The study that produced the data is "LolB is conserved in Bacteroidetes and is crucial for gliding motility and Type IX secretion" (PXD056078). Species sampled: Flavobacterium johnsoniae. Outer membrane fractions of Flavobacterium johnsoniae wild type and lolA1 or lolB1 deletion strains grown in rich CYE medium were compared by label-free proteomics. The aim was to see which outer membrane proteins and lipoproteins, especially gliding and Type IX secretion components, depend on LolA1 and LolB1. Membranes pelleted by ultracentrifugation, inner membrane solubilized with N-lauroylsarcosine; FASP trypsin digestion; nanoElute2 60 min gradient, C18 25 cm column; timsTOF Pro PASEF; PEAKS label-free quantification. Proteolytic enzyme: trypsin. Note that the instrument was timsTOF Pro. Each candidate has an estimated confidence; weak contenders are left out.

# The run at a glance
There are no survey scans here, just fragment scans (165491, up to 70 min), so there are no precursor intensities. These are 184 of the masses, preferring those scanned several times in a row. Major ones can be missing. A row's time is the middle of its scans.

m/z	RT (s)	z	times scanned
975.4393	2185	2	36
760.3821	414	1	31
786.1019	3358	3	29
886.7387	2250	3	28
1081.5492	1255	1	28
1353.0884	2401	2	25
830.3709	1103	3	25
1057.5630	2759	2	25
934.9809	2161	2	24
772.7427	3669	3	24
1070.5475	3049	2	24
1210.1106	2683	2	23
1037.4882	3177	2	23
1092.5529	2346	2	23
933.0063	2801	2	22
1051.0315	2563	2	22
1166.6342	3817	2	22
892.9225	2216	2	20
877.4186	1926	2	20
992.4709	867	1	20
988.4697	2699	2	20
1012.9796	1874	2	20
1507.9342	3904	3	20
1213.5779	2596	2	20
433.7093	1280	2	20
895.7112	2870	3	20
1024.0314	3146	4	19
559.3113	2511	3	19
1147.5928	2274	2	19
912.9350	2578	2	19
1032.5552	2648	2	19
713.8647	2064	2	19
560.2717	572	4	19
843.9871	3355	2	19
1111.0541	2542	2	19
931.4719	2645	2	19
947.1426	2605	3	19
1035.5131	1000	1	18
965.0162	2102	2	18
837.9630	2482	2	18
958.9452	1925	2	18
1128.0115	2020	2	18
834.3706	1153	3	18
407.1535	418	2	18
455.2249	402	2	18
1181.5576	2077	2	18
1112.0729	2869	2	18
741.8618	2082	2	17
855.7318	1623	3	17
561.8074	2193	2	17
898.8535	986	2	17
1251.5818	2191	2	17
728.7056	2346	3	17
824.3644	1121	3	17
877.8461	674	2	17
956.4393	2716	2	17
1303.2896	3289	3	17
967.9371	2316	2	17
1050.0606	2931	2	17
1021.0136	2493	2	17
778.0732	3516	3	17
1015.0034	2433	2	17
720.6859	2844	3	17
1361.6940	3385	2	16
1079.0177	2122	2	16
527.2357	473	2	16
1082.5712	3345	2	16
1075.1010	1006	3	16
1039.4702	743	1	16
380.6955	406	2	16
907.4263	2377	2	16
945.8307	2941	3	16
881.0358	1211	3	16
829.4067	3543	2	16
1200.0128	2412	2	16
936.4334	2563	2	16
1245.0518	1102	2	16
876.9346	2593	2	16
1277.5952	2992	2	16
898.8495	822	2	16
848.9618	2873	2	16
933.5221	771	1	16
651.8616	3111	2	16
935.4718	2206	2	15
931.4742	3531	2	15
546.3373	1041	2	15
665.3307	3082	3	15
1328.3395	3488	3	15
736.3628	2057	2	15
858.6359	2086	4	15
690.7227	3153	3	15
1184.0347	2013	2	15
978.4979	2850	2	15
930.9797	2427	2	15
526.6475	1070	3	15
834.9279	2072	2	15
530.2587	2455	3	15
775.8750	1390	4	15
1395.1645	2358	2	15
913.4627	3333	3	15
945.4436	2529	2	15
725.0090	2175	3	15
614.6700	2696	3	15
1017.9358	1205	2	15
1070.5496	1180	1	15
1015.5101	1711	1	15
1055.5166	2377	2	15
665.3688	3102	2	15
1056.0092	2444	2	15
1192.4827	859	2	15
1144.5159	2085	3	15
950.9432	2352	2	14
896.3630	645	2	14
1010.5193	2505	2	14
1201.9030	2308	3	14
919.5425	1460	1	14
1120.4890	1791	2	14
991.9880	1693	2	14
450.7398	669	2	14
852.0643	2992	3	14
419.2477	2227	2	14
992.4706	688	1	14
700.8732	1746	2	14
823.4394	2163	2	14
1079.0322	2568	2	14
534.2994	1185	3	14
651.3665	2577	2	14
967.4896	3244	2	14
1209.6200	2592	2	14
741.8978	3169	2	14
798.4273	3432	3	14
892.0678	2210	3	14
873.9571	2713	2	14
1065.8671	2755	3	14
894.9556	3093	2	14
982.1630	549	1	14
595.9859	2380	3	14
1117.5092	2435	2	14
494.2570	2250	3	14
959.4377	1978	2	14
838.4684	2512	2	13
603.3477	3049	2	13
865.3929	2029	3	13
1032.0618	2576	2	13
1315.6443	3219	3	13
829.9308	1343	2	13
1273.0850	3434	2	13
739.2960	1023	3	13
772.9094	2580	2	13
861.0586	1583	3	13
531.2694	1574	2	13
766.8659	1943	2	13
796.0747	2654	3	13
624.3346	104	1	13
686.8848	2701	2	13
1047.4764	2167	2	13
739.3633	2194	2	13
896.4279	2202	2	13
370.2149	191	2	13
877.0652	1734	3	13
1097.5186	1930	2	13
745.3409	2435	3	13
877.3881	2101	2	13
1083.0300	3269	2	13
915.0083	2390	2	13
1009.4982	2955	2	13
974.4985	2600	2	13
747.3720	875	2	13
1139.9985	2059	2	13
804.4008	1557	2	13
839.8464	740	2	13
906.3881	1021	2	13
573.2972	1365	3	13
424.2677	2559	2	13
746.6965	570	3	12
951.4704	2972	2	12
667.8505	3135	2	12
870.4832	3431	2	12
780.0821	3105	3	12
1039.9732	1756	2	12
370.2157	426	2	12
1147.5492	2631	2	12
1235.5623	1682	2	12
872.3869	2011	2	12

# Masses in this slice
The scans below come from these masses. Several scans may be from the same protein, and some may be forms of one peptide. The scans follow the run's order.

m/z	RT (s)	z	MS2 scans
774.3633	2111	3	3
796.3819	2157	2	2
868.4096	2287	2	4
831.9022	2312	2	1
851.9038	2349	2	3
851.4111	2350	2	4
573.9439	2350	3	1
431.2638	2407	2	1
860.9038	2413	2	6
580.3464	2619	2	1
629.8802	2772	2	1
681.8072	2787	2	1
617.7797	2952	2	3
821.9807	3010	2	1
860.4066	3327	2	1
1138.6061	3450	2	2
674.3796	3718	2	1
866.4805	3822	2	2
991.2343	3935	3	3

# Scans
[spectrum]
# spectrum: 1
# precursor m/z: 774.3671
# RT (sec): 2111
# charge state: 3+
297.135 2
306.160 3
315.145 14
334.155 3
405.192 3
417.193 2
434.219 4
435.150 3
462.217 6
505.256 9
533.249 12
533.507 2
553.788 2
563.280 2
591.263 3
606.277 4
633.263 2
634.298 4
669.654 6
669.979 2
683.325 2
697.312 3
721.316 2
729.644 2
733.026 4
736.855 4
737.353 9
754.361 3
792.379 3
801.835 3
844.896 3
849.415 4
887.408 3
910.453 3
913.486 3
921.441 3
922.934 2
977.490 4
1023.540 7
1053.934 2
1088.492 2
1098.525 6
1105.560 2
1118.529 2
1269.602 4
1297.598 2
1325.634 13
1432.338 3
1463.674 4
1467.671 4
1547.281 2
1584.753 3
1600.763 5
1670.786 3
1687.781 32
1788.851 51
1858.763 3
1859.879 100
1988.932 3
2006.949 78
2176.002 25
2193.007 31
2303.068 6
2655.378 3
Candidates:
1. GAWFATSQFGYQQTK[Carbamidomethyl]TADEK - 0.55
2. GAWFATSQFGYQQTKTAD[Carbamidomethyl]EK - 0.05
3. other - 0.40
The fragments leave the site open.
Protein: Uncharacterized protein (Fjoh_3442, A5FEB7), if the peptide is right
What each peak is (first sequence): b_3-H2O = 297.14, internal WF-CO = 306.16, b_3 = 315.15, internal WF = 334.16, internal AWF = 405.19, a_4 = 434.22, b_4 = 462.22, a_5 = 505.26, b_5 = 533.25, b_6 = 634.30, y_17 3+ = 669.65, b_7 = 721.32, y_12 2+ = 736.86, y_13-NH3 2+ = 792.38, y_7 = 849.42, b_16-H2O 2+ = 921.44, y_8 = 977.49, y_18-NH3 2+ = 1088.49, y_9 = 1105.56, y_11 = 1325.63, y_13 = 1600.76, y_14-NH3 = 1670.79, y_14 = 1687.78, y_15 = 1788.85, b_16 = 1859.88, y_17-H2O = 1988.93, y_17 = 2006.95, y_18-NH3 = 2176.00, y_18 = 2193.01

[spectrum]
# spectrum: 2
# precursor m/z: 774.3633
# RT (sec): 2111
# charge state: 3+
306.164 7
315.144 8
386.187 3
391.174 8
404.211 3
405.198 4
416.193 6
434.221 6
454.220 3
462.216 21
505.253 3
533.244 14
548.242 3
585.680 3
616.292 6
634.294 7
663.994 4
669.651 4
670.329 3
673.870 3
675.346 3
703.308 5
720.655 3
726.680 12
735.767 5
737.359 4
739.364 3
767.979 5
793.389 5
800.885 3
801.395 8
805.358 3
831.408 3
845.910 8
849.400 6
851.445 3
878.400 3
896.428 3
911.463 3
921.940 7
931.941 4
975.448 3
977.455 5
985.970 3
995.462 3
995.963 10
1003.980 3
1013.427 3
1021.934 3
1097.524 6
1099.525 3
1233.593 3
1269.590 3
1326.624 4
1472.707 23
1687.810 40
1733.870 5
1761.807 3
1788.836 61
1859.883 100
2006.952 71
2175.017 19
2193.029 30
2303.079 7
Candidates:
1. GAWFATSQFGYQQTK[Carbamidomethyl]TADEK - 0.10
2. GAWFATSQFGYQQTKTADEK[Carbamidomethyl] - 0.10
3. GAWFATSQFGYQQTKTADE[Carbamidomethyl]K - 0.10
4. GAWFATSQFGYQQTKTAD[Carbamidomethyl]EK - 0.05
5. other - 0.65
The fragments leave the site open.
Protein: Uncharacterized protein (Fjoh_3442, A5FEB7), if the peptide is right
What each peak is (first sequence): b_3 = 315.14, a_4 = 434.22, b_4 = 462.22, b_5 = 533.24, b_6-H2O = 616.29, b_6 = 634.29, y_17 3+ = 669.65, b_7-H2O = 703.31, y_13 2+ = 800.89, y_7-H2O = 831.41, b_8 = 849.40, b_16-NH3 2+ = 921.94, y_17-NH3 2+ = 995.46, y_17 2+ = 1003.98, y_12 = 1472.71, y_14 = 1687.81, y_15 = 1788.84, b_16 = 1859.88, y_17 = 2006.95, b_19 = 2175.02, y_18 = 2193.03

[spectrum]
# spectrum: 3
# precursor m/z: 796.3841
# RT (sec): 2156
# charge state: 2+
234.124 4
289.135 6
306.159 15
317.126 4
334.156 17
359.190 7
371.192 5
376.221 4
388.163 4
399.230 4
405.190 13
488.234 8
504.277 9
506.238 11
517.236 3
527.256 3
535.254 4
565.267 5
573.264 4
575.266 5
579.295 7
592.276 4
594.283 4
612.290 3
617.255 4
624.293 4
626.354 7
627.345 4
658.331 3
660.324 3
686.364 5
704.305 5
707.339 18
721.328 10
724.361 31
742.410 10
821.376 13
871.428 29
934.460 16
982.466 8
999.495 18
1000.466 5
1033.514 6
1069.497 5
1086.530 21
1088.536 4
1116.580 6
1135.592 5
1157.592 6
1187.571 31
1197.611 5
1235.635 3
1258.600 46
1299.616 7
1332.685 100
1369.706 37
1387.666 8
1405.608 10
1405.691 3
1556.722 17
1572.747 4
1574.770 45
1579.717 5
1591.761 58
Candidates:
1. WFATSQFGYQQTK - 0.99
Protein: Uncharacterized protein (Fjoh_3442, A5FEB7)
What each peak is: a_2 = 306.16, b_2 = 334.16, y_3-NH3 = 359.19, y_3 = 376.22, b_3 = 405.19, b_4-H2O = 488.23, y_4 = 504.28, b_4 = 506.24, y_9-NH3 2+ = 535.25, b_5-H2O = 575.27, y_10 2+ = 594.28, b_6-NH3 = 704.31, y_6-NH3 = 707.34, b_6 = 721.33, y_6 = 724.36, y_7 = 871.43, y_8-NH3 = 982.47, y_8 = 999.50, y_9-NH3 = 1069.50, y_9 = 1086.53, y_10 = 1187.57, y_11 = 1258.60, y_12-H2O = 1387.67, y_12 = 1405.69, p = 1591.76

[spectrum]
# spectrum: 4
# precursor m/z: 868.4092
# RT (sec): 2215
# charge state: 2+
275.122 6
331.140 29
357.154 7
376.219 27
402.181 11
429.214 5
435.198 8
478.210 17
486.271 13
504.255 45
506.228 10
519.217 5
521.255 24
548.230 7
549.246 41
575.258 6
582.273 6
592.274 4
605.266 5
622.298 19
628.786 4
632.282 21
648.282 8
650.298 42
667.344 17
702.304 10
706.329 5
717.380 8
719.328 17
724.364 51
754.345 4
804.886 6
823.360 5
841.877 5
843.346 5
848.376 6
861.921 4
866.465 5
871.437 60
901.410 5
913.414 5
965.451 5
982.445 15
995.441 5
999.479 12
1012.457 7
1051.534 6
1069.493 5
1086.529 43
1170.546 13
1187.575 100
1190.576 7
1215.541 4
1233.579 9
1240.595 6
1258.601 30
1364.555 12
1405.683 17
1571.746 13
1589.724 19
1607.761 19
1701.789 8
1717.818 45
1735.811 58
Relative to scan 3, the neutral mass is about 144.05 Da heavier. Shared peaks include scan 3's y_3, y_6, y_7, y_8, y_9, y_10, y_11 and y_12. Shifted by that mass: scan 3's b_2 to 478.21 (b_4 here), b_3 to 549.25 (b_5 here), b_4 to 650.30 (b_6 here).
Candidates:
1. GAW[Oxidation]FATSQFGYQQTK - 0.90
Protein: Uncharacterized protein (Fjoh_3442, A5FEB7)
What each peak is: b_3 = 331.14, y_3 = 376.22, b_4 = 478.21, y_4-H2O = 486.27, a_5 = 521.26, b_5 = 549.25, a_6 = 622.30, b_6-H2O = 632.28, b_6 = 650.30, y_5 = 667.34, b_7-H2O = 719.33, y_6 = 724.36, y_7 = 871.44, b_9-NH3 = 995.44, y_8 = 999.48, b_9 = 1012.46, b_10 = 1069.49, y_9 = 1086.53, y_10-NH3 = 1170.55, y_10 = 1187.58, y_11-H2O = 1240.60, y_11 = 1258.60, y_12 = 1405.68, b_14 = 1589.72, y_13 = 1607.76, p = 1735.81

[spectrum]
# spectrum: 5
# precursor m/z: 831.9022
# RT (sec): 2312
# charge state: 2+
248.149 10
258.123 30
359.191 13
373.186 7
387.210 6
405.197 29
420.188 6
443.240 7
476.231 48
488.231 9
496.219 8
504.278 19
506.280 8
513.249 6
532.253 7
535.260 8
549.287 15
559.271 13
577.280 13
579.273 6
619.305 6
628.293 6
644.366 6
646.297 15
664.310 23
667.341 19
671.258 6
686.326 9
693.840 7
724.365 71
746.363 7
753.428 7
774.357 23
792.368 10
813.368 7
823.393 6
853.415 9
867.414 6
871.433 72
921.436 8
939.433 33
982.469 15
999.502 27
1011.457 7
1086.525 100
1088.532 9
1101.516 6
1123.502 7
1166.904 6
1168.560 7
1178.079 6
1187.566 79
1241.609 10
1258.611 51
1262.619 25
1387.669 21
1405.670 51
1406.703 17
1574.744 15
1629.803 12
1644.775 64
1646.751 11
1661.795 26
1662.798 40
Compared with scan 3, this peptide measures about 71.04 Da heavier. The peaks in common include that scan's y_4, y_6, y_7, y_8, y_9, y_10, y_11 and y_12. Moved by the same mass: scan 3's b_2 to 405.20 (b_3 here), b_3 to 476.23 (b_4 here), b_4 to 577.28 (b_5 here), b_6 to 792.37 (b_7 here).
Candidates:
1. AWFATSQFGYQQTK - 0.99
Protein: Uncharacterized protein (Fjoh_3442, A5FEB7)
What each peak is: b_2 = 258.12, y_3-NH3 = 359.19, b_3 = 405.20, internal YQQ = 420.19, b_4 = 476.23, internal QFGY = 496.22, y_4 = 504.28, a_5 = 549.29, b_5-H2O = 559.27, b_5 = 577.28, b_6-H2O = 646.30, b_6 = 664.31, y_5 = 667.34, y_6 = 724.37, b_7-H2O = 774.36, b_7 = 792.37, p-NH3 2+ = 823.39, y_7-H2O = 853.42, y_7 = 871.43, b_8-H2O = 921.44, b_8 = 939.43, y_8-NH3 = 982.47, y_8 = 999.50, y_9 = 1086.53, y_10 = 1187.57, y_11 = 1258.61, y_12-H2O = 1387.67, y_12 = 1405.67, y_13-NH3 = 1574.74, p = 1662.80

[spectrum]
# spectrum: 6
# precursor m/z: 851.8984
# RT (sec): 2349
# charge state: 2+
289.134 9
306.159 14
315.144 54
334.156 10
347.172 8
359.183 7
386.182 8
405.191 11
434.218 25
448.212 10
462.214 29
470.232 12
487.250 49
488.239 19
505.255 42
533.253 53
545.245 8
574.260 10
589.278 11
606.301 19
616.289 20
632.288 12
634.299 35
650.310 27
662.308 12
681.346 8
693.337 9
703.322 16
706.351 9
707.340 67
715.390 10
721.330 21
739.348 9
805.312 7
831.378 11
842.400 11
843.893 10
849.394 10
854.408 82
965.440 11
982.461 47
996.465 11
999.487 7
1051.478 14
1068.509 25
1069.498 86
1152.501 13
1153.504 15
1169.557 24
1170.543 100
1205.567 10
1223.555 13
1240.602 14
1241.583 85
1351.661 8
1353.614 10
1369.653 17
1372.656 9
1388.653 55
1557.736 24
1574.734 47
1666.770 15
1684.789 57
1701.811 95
Candidates:
1. GAWFATSQFGYQ[Ammonia-loss]QTK - 0.35
2. GAWFATSQFGYQQ[Ammonia-loss]TK - 0.35
3. other - 0.30
The fragments leave the site open.
Protein: Uncharacterized protein (Fjoh_3442, A5FEB7), if the peptide is right
What each peak is (first sequence): internal WF-CO = 306.16, b_3 = 315.14, internal WF = 334.16, internal AWF = 405.19, a_4 = 434.22, b_4 = 462.21, y_4-NH3 = 470.23, y_4 = 487.25, a_5 = 505.26, b_5 = 533.25, a_6 = 606.30, b_6-H2O = 616.29, b_6 = 634.30, y_5 = 650.31, a_7 = 693.34, b_7-H2O = 703.32, y_6 = 707.34, b_7 = 721.33, b_8-H2O = 831.38, b_8 = 849.39, y_7 = 854.41, y_8-NH3 = 965.44, y_8 = 982.46, b_9 = 996.47, y_9-H2O = 1051.48, y_9 = 1069.50, y_10-NH3 = 1153.50, y_10 = 1170.54, y_11-H2O = 1223.56, y_11 = 1241.58, y_12 = 1388.65, y_13 = 1574.73

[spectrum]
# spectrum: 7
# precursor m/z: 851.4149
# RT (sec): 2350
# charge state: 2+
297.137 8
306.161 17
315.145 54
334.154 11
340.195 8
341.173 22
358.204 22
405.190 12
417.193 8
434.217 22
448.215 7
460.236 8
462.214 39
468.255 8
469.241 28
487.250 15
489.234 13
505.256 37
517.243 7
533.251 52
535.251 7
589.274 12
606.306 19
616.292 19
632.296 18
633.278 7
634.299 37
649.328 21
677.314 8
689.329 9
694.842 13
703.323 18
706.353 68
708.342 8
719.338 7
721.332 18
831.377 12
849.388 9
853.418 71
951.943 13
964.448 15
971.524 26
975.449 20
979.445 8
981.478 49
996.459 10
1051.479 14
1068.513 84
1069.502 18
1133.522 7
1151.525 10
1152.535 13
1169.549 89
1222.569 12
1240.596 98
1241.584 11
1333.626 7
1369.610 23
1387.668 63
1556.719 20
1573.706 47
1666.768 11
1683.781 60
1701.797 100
Candidates:
1. GAWFATSQFGYQQT[Dehydrated]K - 0.85
2. other - 0.15
Protein: Uncharacterized protein (Fjoh_3442, A5FEB7)
What each peak is: b_3-H2O = 297.14, internal WF-CO = 306.16, b_3 = 315.15, internal WF = 334.15, y_3-H2O = 340.20, internal AWF = 405.19, a_4 = 434.22, b_4 = 462.21, y_4-H2O = 468.26, y_4-NH3 = 469.24, a_5 = 505.26, b_5 = 533.25, a_6 = 606.31, b_6-H2O = 616.29, b_6 = 634.30, y_5 = 649.33, y_6-NH3 = 689.33, b_7-H2O = 703.32, y_6 = 706.35, b_7 = 721.33, b_8-H2O = 831.38, b_8 = 849.39, y_7 = 853.42, y_8-NH3 = 964.45, y_8 = 981.48, b_9 = 996.46, y_9-NH3 = 1051.48, y_9 = 1068.51, y_10-NH3 = 1152.54, y_10 = 1169.55, y_11 = 1240.60, y_12 = 1387.67, y_13-NH3 = 1556.72, p = 1701.80

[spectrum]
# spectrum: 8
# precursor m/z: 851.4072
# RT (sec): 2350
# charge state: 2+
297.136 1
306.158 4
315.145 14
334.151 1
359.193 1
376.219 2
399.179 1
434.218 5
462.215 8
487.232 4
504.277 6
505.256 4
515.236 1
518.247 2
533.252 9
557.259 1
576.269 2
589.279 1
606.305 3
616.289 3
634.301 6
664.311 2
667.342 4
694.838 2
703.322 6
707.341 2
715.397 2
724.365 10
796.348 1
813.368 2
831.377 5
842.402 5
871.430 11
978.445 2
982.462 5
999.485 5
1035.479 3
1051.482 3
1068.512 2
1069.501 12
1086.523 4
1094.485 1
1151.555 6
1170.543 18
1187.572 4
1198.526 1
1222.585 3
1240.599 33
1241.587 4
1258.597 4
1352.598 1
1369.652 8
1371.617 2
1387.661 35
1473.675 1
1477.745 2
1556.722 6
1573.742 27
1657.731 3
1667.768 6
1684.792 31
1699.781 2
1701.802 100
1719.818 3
The same precursor as scan 7 and at about the same time. A modification may sit on another residue here, which would move the fragments between the two sites. The peaks in common include scan 7's b_3, b_4, b_5, b_6, y_9, y_11 and y_12.
Candidates:
1. GAWFATS[Dehydrated]QFGYQQTK - 0.65
2. GAWFAT[Dehydrated]SQFGYQQTK - 0.25
The fragments leave the site open.
Protein: Uncharacterized protein (Fjoh_3442, A5FEB7)
What each peak is (first sequence): b_3-H2O = 297.14, b_3 = 315.15, y_3-NH3 = 359.19, y_3 = 376.22, a_4 = 434.22, b_4 = 462.22, y_4 = 504.28, a_5 = 505.26, b_5-H2O = 515.24, b_5 = 533.25, y_10-H2O 2+ = 576.27, a_6 = 606.31, b_6-H2O = 616.29, b_6 = 634.30, y_5 = 667.34, b_7 = 703.32, y_6-NH3 = 707.34, y_6 = 724.37, b_8-H2O = 813.37, b_8 = 831.38, p-H2O 2+ = 842.40, y_7 = 871.43, b_9 = 978.45, y_8-NH3 = 982.46, y_8 = 999.49, b_10 = 1035.48, y_9-NH3 = 1051.48, y_9 = 1068.51, y_10-H2O = 1151.56, a_11 = 1170.54, b_11 = 1198.53, y_11-H2O = 1222.59, y_11 = 1240.60, y_12-H2O = 1369.65, y_12 = 1387.66, y_13-NH3 = 1556.72, y_13 = 1573.74, p = 1701.80

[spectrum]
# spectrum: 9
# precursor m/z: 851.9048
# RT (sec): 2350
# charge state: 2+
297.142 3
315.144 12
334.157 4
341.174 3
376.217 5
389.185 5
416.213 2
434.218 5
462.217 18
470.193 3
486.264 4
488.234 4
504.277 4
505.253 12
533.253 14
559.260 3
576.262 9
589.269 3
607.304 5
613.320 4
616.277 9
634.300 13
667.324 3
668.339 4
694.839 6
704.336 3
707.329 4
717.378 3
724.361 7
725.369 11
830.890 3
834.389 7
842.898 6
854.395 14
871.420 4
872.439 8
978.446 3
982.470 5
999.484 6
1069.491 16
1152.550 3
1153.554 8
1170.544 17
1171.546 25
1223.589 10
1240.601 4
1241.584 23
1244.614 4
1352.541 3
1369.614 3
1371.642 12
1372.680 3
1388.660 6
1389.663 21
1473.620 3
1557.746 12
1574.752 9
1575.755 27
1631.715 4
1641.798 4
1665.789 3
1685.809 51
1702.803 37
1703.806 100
Relative to scan 7, this peptide measures about 0.98 Da heavier. The peaks in common include that scan's b_3, b_4, b_5 and b_6. Shifted by that mass: that scan's y_8 to 982.47, y_9 to 1069.49, y_10 to 1170.54, y_11 to 1241.58, y_12 to 1388.66.
Candidates:
1. GAWFATSQ[Ammonia-loss]FGYQQTK - 0.55
2. other - 0.45
Protein: Uncharacterized protein (Fjoh_3442, A5FEB7), if the peptide is right
What each peak is: b_3 = 315.14, y_3 = 376.22, a_4 = 434.22, b_4 = 462.22, y_4-H2O = 486.26, y_4 = 504.28, b_5 = 533.25, b_6-H2O = 616.28, b_6 = 634.30, y_12 2+ = 694.84, y_6-NH3 = 707.33, y_6 = 724.36, p-H2O 2+ = 842.90, y_7-NH3 = 854.40, y_7 = 871.42, y_8 = 982.47, y_9 = 1069.49, y_10-H2O = 1152.55, y_10 = 1170.54, y_11-H2O = 1223.59, y_11 = 1241.58, y_12-NH3 = 1371.64, y_12 = 1388.66, y_13 = 1574.75

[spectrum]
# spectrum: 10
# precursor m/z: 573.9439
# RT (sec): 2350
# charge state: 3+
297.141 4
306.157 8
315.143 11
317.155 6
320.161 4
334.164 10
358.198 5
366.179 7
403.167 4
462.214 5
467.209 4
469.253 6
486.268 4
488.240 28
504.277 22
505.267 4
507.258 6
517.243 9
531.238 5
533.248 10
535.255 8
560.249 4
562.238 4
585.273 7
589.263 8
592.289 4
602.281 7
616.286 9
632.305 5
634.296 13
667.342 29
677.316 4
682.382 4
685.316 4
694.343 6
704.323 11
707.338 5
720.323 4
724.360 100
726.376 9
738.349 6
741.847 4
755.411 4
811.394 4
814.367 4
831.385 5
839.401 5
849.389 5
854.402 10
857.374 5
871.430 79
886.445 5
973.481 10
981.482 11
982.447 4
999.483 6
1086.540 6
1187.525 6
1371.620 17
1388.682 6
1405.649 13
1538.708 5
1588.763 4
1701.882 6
Compared with scan 4, the neutral mass is about 15.99 Da lighter. Shared peaks include that scan's y_5, y_6, y_7 and y_8. Shifted by that mass: that scan's b_3 to 315.14, b_4 to 462.21, b_5 to 533.25, b_6 to 634.30.
Candidates:
1. GAWFATSQFGYQQTK - 0.99
Protein: Uncharacterized protein (Fjoh_3442, A5FEB7)
What each peak is: b_3 = 315.14, internal FAT = 320.16, b_4 = 462.21, y_4-H2O = 486.27, y_4 = 504.28, b_5 = 533.25, y_9-NH3 2+ = 535.26, y_10-H2O 2+ = 585.27, b_6-H2O = 616.29, b_6 = 634.30, y_5 = 667.34, y_12-H2O 2+ = 694.34, y_6-NH3 = 707.34, y_6 = 724.36, b_8-H2O = 831.39, b_8 = 849.39, y_7-NH3 = 854.40, y_7 = 871.43, y_8-H2O = 981.48, y_8-NH3 = 982.45, y_8 = 999.48, y_12 = 1405.65

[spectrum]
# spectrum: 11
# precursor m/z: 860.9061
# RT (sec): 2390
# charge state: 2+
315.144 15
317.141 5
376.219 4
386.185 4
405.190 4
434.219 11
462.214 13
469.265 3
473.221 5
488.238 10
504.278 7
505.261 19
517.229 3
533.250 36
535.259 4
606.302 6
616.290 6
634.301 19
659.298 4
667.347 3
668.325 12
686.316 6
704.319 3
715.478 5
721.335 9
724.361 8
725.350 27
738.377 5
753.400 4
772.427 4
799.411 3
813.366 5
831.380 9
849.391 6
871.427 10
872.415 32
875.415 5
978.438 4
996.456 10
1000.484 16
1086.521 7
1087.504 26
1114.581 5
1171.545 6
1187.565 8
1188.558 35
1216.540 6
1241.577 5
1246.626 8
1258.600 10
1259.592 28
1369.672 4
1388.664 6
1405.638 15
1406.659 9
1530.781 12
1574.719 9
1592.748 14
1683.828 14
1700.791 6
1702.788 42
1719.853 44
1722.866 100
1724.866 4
Relative to scan 10, this peptide measures about 0.99 Da heavier. Recurring here: scan 10's b_3, b_4, b_5, b_6 and b_8. Moved by the same mass: that scan's y_4 to 505.26, y_5 to 668.33, y_6 to 725.35, y_7 to 872.42, y_8 to 1000.48.
Candidates:
1. GAWFATSQFGYQ[Deamidated]QTK - 0.70
2. GAWFATSQFGYQQ[Deamidated]TK - 0.30
The fragments leave the site open.
Protein: Uncharacterized protein (Fjoh_3442, A5FEB7)
What each peak is (first sequence): b_3 = 315.14, y_3 = 376.22, internal AWF = 405.19, a_4 = 434.22, b_4 = 462.21, y_4-NH3 = 488.24, y_4 = 505.26, b_5 = 533.25, y_9-H2O 2+ = 535.26, a_6 = 606.30, b_6-H2O = 616.29, b_6 = 634.30, y_5 = 668.33, b_7 = 721.34, y_6 = 725.35, b_8-H2O = 831.38, b_8 = 849.39, y_7 = 872.42, b_9-H2O = 978.44, b_9 = 996.46, y_8 = 1000.48, y_9 = 1087.50, y_10 = 1188.56, b_11 = 1216.54, y_11-H2O = 1241.58, y_11 = 1259.59, y_12-H2O = 1388.66, y_12 = 1406.66, y_13 = 1592.75

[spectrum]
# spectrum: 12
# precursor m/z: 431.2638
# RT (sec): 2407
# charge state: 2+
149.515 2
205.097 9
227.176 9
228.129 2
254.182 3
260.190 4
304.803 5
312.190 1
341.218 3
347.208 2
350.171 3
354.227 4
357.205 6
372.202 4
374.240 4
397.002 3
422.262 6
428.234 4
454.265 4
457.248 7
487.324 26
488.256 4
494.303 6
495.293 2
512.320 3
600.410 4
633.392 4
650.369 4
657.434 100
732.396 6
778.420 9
Candidates:
1. GFGLINIK - 0.98
Protein: Uncharacterized protein (Fjoh_3442, A5FEB7)
What each peak is: b_2 = 205.10, internal LI = 227.18, internal LIN = 341.22, y_3 = 374.24, p-H2O 2+ = 422.26, y_4 = 487.32, y_5 = 600.41, y_6 = 657.43

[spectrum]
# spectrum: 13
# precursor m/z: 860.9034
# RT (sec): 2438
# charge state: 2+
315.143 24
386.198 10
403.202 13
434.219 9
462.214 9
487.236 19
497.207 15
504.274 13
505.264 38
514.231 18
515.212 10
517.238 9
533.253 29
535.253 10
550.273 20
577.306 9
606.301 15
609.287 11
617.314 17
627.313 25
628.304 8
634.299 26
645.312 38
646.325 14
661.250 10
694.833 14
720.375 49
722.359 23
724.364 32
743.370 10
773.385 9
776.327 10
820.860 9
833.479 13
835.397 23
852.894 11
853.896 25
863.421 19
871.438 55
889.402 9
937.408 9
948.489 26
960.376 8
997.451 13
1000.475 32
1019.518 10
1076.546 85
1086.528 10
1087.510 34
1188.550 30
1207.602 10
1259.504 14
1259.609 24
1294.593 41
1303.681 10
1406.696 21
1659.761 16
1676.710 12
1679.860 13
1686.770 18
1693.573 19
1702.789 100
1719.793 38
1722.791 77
Compared with scan 10, this peptide measures about 0.98 Da heavier. The peaks in common include scan 10's b_3, b_4, b_5, b_6, y_4, y_6 and y_7. Shifted by that mass: that scan's y_8 to 1000.48.
Candidates:
1. GAWFATSQ[Deamidated]FGYQQTK - 0.99
Protein: Uncharacterized protein (Fjoh_3442, A5FEB7)
What each peak is: b_3 = 315.14, a_4 = 434.22, b_4 = 462.21, internal Q[Deamidated]FGY = 497.21, y_4 = 504.27, b_5 = 533.25, y_9-H2O 2+ = 535.25, a_6 = 606.30, b_6 = 634.30, y_12-H2O 2+ = 694.83, y_6 = 724.36, y_7 = 871.44, b_9 = 997.45, y_8 = 1000.48, y_9 = 1087.51, y_10 = 1188.55, y_11 = 1259.61

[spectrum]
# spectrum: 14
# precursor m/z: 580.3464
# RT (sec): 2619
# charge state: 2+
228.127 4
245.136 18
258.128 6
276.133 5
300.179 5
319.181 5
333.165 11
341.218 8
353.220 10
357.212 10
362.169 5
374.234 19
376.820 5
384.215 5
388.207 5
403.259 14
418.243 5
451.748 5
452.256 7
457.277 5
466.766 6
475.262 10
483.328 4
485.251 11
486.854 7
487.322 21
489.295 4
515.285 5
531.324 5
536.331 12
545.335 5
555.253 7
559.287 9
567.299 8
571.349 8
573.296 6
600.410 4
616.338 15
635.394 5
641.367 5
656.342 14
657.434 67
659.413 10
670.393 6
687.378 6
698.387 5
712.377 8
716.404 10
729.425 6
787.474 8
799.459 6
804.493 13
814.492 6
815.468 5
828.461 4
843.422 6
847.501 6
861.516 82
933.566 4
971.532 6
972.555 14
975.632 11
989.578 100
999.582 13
Against scan 12, the neutral mass is about 298.17 Da heavier. The peaks in common include that scan's y_3, y_4, y_5 and y_6.
Candidates:
1. AVGAGFGLINIK - 0.99
Protein: Uncharacterized protein (Fjoh_3442, A5FEB7)
What each peak is: internal AGF = 276.13, internal LIN = 341.22, y_3-NH3 = 357.21, y_3 = 374.23, b_6-H2O = 485.25, y_4 = 487.32, p-H2O 2+ = 571.35, y_5 = 600.41, y_6 = 657.43, y_7-NH3 = 787.47, y_7 = 804.49, y_8 = 861.52, y_10-NH3 = 972.56, y_10 = 989.58

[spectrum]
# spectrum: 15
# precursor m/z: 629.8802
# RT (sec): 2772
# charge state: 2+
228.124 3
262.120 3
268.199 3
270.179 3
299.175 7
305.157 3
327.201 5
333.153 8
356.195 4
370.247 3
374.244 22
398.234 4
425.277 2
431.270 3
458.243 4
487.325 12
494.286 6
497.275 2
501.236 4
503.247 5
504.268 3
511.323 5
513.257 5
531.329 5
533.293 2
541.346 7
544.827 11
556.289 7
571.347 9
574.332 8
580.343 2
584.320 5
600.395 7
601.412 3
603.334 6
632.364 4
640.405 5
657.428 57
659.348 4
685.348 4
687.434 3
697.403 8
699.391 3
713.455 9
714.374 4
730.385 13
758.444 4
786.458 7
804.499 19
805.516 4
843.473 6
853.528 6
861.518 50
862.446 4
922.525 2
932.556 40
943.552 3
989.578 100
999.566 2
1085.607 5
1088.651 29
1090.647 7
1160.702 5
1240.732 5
Compared with scan 14, the neutral mass is about 99.07 Da heavier. The peaks in common include scan 14's y_3, y_4, y_6, y_7, y_8 and y_10.
Candidates:
1. VAVGAGFGLINIK - 0.99
Protein: Uncharacterized protein (Fjoh_3442, A5FEB7)
What each peak is: internal GFG = 262.12, b_3 = 270.18, b_4 = 327.20, internal GAGF = 333.15, a_5 = 370.25, y_3 = 374.24, b_5 = 398.23, y_8 2+ = 431.27, y_4 = 487.33, y_11 2+ = 544.83, y_12 2+ = 580.34, b_7-H2O = 584.32, y_6-NH3 = 640.41, y_6 = 657.43, b_8 = 659.35, y_7 = 804.50, y_8 = 861.52, y_9 = 932.56, y_10 = 989.58, b_11 = 999.57, y_11 = 1088.65

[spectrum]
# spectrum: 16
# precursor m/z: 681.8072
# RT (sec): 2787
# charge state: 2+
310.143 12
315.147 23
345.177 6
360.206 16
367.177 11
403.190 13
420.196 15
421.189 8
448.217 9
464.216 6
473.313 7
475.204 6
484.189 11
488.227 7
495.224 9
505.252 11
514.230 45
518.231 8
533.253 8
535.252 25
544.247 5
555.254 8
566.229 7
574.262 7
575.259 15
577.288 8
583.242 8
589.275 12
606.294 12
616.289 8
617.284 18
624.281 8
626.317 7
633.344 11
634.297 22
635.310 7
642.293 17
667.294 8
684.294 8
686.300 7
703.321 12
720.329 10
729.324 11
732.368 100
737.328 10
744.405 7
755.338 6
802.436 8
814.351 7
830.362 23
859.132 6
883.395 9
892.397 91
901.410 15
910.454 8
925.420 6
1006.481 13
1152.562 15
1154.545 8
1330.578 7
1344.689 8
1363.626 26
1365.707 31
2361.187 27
Relative to scan 10, this peptide measures about 357.21 Da lighter. Shared peaks include scan 10's b_3, b_5 and b_6. Shifted by that mass: that scan's y_7 to 514.23 (y_4 here).
Candidates:
1. GAWFATSQFGYQ - 0.99
Protein: Uncharacterized protein (Fjoh_3442, A5FEB7)
What each peak is: y_2 = 310.14, b_3 = 315.15, internal TSQF = 464.22, y_4 = 514.23, b_5 = 533.25, b_6-H2O = 616.29, b_6 = 634.30, y_5 = 642.29, b_7-H2O = 703.32, y_6 = 729.32, y_7 = 830.36, y_8-H2O = 883.40, y_8 = 901.41

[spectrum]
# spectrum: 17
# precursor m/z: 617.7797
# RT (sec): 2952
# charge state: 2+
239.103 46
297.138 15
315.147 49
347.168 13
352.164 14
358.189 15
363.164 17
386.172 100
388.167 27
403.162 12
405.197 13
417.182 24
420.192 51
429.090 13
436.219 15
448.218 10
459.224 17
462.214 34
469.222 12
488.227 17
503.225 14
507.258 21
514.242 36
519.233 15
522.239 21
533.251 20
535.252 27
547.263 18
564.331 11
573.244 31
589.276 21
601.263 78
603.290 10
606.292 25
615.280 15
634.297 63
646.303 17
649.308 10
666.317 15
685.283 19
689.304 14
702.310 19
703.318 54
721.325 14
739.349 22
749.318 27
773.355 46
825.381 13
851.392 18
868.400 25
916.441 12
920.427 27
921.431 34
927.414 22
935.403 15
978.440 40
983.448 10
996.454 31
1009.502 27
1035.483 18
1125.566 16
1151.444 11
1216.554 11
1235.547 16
Against scan 16, this peptide measures about 128.05 Da lighter. Shared peaks include scan 16's b_3, b_5 and b_6. Moved by the same mass: scan 16's y_4 to 386.17 (y_3 here), y_6 to 601.26 (y_5 here), y_7 to 702.31 (y_6 here), y_8 to 773.36 (y_7 here).
Candidates:
1. GAWFATSQFGY - 0.99
Protein: Uncharacterized protein (Fjoh_3442, A5FEB7)
What each peak is: y_2 = 239.10, b_3-H2O = 297.14, b_3 = 315.15, internal SQF = 363.16, y_3 = 386.17, b_4 = 462.21, b_5 = 533.25, y_5 = 601.26, b_6 = 634.30, y_6-NH3 = 685.28, y_6 = 702.31, b_7-H2O = 703.32, b_7 = 721.33, y_7 = 773.36, y_8 = 920.43, b_9-H2O = 978.44, b_9 = 996.45, b_10-H2O = 1035.48

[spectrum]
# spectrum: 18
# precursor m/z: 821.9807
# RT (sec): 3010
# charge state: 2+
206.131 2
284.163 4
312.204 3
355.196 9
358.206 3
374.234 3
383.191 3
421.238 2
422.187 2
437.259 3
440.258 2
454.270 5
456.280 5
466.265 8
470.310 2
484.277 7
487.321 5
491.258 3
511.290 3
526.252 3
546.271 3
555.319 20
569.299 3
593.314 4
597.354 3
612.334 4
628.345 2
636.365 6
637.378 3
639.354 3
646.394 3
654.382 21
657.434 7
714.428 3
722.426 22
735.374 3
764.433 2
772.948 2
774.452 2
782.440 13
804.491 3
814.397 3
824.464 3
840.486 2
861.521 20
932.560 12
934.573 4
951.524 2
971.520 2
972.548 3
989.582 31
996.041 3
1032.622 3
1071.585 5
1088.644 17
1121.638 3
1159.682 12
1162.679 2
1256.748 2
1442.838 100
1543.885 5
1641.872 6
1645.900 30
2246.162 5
Relative to scan 15, this peptide measures about 384.20 Da heavier. The peaks in common include that scan's y_3, y_4, y_6, y_7, y_8, y_9, y_10 and y_11. Moved by the same mass: scan 15's b_3 to 654.38 (b_7 here), b_5 to 782.44 (b_9 here).
Candidates:
1. VTPSVAVGAGFGLINIK - 0.99
Protein: Uncharacterized protein (Fjoh_3442, A5FEB7)
What each peak is: internal PSV = 284.16, internal PSVA = 355.20, y_3 = 374.23, a_5 = 456.28, b_5-H2O = 466.27, b_5 = 484.28, y_4 = 487.32, internal PSVAVG = 511.29, b_6 = 555.32, b_7-H2O = 636.37, b_7 = 654.38, y_6 = 657.43, b_9-H2O = 764.43, b_9 = 782.44, y_7 = 804.49, y_8 = 861.52, y_9 = 932.56, y_10-NH3 = 972.55, y_10 = 989.58, y_11 = 1088.64, y_12 = 1159.68, y_15 = 1442.84, y_16 = 1543.89

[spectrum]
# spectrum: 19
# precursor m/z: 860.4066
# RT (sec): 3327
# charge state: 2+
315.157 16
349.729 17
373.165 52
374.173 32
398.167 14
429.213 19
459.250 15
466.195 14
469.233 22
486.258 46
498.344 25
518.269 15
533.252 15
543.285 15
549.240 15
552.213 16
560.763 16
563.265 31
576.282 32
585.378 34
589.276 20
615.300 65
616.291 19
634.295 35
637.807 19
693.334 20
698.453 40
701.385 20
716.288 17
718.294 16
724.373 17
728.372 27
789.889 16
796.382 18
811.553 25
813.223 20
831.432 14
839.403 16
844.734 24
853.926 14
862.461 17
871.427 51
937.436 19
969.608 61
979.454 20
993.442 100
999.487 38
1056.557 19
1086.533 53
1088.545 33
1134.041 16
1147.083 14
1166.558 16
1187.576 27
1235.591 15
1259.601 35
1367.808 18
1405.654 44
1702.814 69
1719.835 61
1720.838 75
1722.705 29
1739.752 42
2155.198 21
The same neutral mass as scan 10, at another charge, but 16 min later. Shared peaks include scan 10's b_5, b_6, y_6, y_7, y_8 and y_12.
Candidates:
1. GAWFATSQFGYQQTK - 0.99
Protein: Uncharacterized protein (Fjoh_3442, A5FEB7)
What each peak is: y_4-H2O = 486.26, b_5 = 533.25, b_6-H2O = 616.29, b_6 = 634.30, y_6 = 724.37, y_13 2+ = 796.38, y_7 = 871.43, y_8 = 999.49, y_9 = 1086.53, y_10 = 1187.58, y_12 = 1405.65

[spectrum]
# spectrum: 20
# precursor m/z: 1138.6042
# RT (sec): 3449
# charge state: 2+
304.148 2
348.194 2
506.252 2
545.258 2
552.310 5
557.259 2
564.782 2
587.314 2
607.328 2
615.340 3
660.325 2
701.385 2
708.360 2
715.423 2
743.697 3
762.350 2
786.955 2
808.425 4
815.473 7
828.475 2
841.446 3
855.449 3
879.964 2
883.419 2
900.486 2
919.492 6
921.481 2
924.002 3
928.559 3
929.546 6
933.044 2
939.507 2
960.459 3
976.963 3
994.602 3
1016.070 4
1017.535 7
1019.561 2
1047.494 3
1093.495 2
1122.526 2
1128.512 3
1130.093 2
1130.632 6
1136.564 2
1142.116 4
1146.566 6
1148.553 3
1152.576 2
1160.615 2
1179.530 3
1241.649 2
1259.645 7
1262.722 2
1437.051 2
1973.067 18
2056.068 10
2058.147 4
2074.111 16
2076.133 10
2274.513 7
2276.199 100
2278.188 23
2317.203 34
Candidates:
1. TADEKNTSLSVLPIVGTFVTPS - 0.90
Protein: Uncharacterized protein (Fjoh_3442, A5FEB7)
What each peak is: y_3 = 304.15, internal TFV = 348.19, b_5 = 545.26, b_11-H2O 2+ = 564.78, y_7 = 708.36, b_17-NH3 2+ = 855.45, b_9 = 960.46, b_10 = 1047.49, p-NH3 2+ = 1130.09, y_11 = 1130.63, b_11 = 1146.57, b_12-H2O = 1241.65, b_12 = 1259.65, b_19 = 1973.07, b_20-H2O = 2056.07, b_20 = 2074.11, p = 2276.20

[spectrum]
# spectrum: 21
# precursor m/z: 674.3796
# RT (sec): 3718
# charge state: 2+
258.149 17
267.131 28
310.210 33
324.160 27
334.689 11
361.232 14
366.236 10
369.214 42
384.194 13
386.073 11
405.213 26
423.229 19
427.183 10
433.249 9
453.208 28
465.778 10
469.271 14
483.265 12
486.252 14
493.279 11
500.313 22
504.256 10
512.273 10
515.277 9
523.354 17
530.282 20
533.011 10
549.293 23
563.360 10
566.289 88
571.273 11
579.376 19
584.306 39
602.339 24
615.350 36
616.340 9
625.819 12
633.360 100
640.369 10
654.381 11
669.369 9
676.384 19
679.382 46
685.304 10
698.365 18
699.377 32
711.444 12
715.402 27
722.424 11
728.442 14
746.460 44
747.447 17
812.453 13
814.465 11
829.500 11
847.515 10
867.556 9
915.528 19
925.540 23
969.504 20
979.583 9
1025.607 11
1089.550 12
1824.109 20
Candidates:
1. NTSLSVLPIVGTF - 0.90
Protein: Uncharacterized protein (Fjoh_3442, A5FEB7)
What each peak is: y_2 = 267.13, y_3 = 324.16, y_4-H2O = 405.21, y_4 = 423.23, b_6-H2O = 584.31, y_6-H2O = 615.35, y_6 = 633.36, b_7-NH3 = 698.37, b_7 = 715.40, y_7-H2O = 728.44, b_8 = 812.45, b_9 = 925.54

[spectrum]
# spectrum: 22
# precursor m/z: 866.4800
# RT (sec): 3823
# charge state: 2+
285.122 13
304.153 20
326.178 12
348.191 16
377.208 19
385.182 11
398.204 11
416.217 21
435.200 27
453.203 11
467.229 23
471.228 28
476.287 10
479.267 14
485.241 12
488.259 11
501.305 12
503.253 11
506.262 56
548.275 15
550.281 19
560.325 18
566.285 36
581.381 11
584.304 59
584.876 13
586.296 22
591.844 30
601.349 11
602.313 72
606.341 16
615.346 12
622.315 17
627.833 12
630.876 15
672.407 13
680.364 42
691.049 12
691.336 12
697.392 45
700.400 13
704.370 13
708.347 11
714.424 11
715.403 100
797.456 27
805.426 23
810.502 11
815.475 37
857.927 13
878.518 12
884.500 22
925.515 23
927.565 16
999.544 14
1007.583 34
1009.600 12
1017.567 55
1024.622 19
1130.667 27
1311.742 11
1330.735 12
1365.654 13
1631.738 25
Against scan 21, this peptide measures about 384.20 Da heavier. The peaks in common include scan 21's b_7. Shifted by that mass: that scan's y_3 to 708.35 (y_7 here), y_6 to 1017.57 (y_10 here).
Candidates:
1. NTSLSVLPIVGTFVTPS - 0.90
Protein: Uncharacterized protein (Fjoh_3442, A5FEB7)
What each peak is: b_3-H2O = 285.12, y_3 = 304.15, b_4-H2O = 398.20, b_4 = 416.22, b_5-H2O = 485.24, b_5 = 503.25, y_5 = 550.28, b_6-H2O = 584.30, b_6 = 602.31, b_7-H2O = 697.39, y_7 = 708.35, b_7 = 715.40, y_10-H2O = 999.54, b_10-NH3 = 1007.58, y_10 = 1017.57, b_10 = 1024.62, y_11 = 1130.67, b_13-H2O = 1311.74

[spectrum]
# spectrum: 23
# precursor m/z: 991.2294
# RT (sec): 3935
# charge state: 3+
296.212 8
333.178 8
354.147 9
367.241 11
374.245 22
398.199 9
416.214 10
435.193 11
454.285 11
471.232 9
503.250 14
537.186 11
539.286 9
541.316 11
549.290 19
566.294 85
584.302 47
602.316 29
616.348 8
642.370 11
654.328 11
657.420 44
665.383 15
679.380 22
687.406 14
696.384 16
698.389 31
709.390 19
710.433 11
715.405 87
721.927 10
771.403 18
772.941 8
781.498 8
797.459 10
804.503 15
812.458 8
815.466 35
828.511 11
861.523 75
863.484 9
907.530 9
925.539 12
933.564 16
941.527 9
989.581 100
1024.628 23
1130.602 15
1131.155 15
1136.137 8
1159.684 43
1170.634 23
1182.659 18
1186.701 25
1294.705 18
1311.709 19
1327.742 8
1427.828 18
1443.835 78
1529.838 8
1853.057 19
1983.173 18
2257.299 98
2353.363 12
Against scan 22, the neutral mass is about 1239.72 Da heavier. The peaks in common include scan 22's b_4, b_5, b_6 and b_7. Moved by the same mass: scan 22's y_10 to 2257.30 (y_23 here).
Candidates:
1. NTSLSVLPIVGTFVTPSVAVGAGFGLINIK - 0.90
Protein: Uncharacterized protein (Fjoh_3442, A5FEB7)
What each peak is: y_3 = 374.25, b_4-H2O = 398.20, b_4 = 416.21, b_5 = 503.25, b_6-H2O = 584.30, b_6 = 602.32, y_6 = 657.42, a_7 = 687.41, b_7 = 715.41, y_15 2+ = 721.93, y_7 = 804.50, b_8 = 812.46, y_8 = 861.52, b_9-H2O = 907.53, b_9 = 925.54, y_10 = 989.58, y_12 = 1159.68, b_12 = 1182.66, b_13-H2O = 1311.71, b_15 = 1529.84, y_23 = 2257.30, y_24-NH3 = 2353.36

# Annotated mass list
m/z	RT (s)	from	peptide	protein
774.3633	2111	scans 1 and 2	GAWFATSQFGYQQTK[Carbamidomethyl]TADEK (uncertain)	Uncharacterized protein (A5FEB7), if the peptide is right
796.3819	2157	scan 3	WFATSQFGYQQTK	Uncharacterized protein (A5FEB7)
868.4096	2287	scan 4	GAW[Oxidation]FATSQFGYQQTK	Uncharacterized protein (A5FEB7)
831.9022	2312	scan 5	AWFATSQFGYQQTK	Uncharacterized protein (A5FEB7)
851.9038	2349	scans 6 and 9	GAWFATSQ[Ammonia-loss]FGYQQTK (uncertain)	Uncharacterized protein (A5FEB7), if the peptide is right
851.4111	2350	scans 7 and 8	GAWFATSQFGYQQT[Dehydrated]K	Uncharacterized protein (A5FEB7)
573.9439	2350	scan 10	GAWFATSQFGYQQTK	Uncharacterized protein (A5FEB7)
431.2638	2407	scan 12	GFGLINIK	Uncharacterized protein (A5FEB7)
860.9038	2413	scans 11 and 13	GAWFATSQ[Deamidated]FGYQQTK	Uncharacterized protein (A5FEB7)
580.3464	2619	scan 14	AVGAGFGLINIK	Uncharacterized protein (A5FEB7)
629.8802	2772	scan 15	VAVGAGFGLINIK	Uncharacterized protein (A5FEB7)
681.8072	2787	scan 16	GAWFATSQFGYQ	Uncharacterized protein (A5FEB7)
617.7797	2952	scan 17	GAWFATSQFGY	Uncharacterized protein (A5FEB7)
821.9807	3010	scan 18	VTPSVAVGAGFGLINIK	Uncharacterized protein (A5FEB7)
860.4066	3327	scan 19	GAWFATSQFGYQQTK	Uncharacterized protein (A5FEB7)
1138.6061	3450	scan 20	TADEKNTSLSVLPIVGTFVTPS	Uncharacterized protein (A5FEB7)
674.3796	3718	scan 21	NTSLSVLPIVGTF	Uncharacterized protein (A5FEB7)
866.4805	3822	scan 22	NTSLSVLPIVGTFVTPS	Uncharacterized protein (A5FEB7)
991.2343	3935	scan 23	NTSLSVLPIVGTFVTPSVAVGAGFGLINIK	Uncharacterized protein (A5FEB7)

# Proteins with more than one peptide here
- Scans 3, 4, 5, 7, 8, 10, 11, 12, 13, 14, 15, 16, 17, 18, 19, 20, 21, 22 and 23: 13 peptides of Uncharacterized protein (Fjoh_3442, A5FEB7). These scans cover residues 28-77 of its 212 residues. Scans 1, 2, 6 and 9 may belong here too.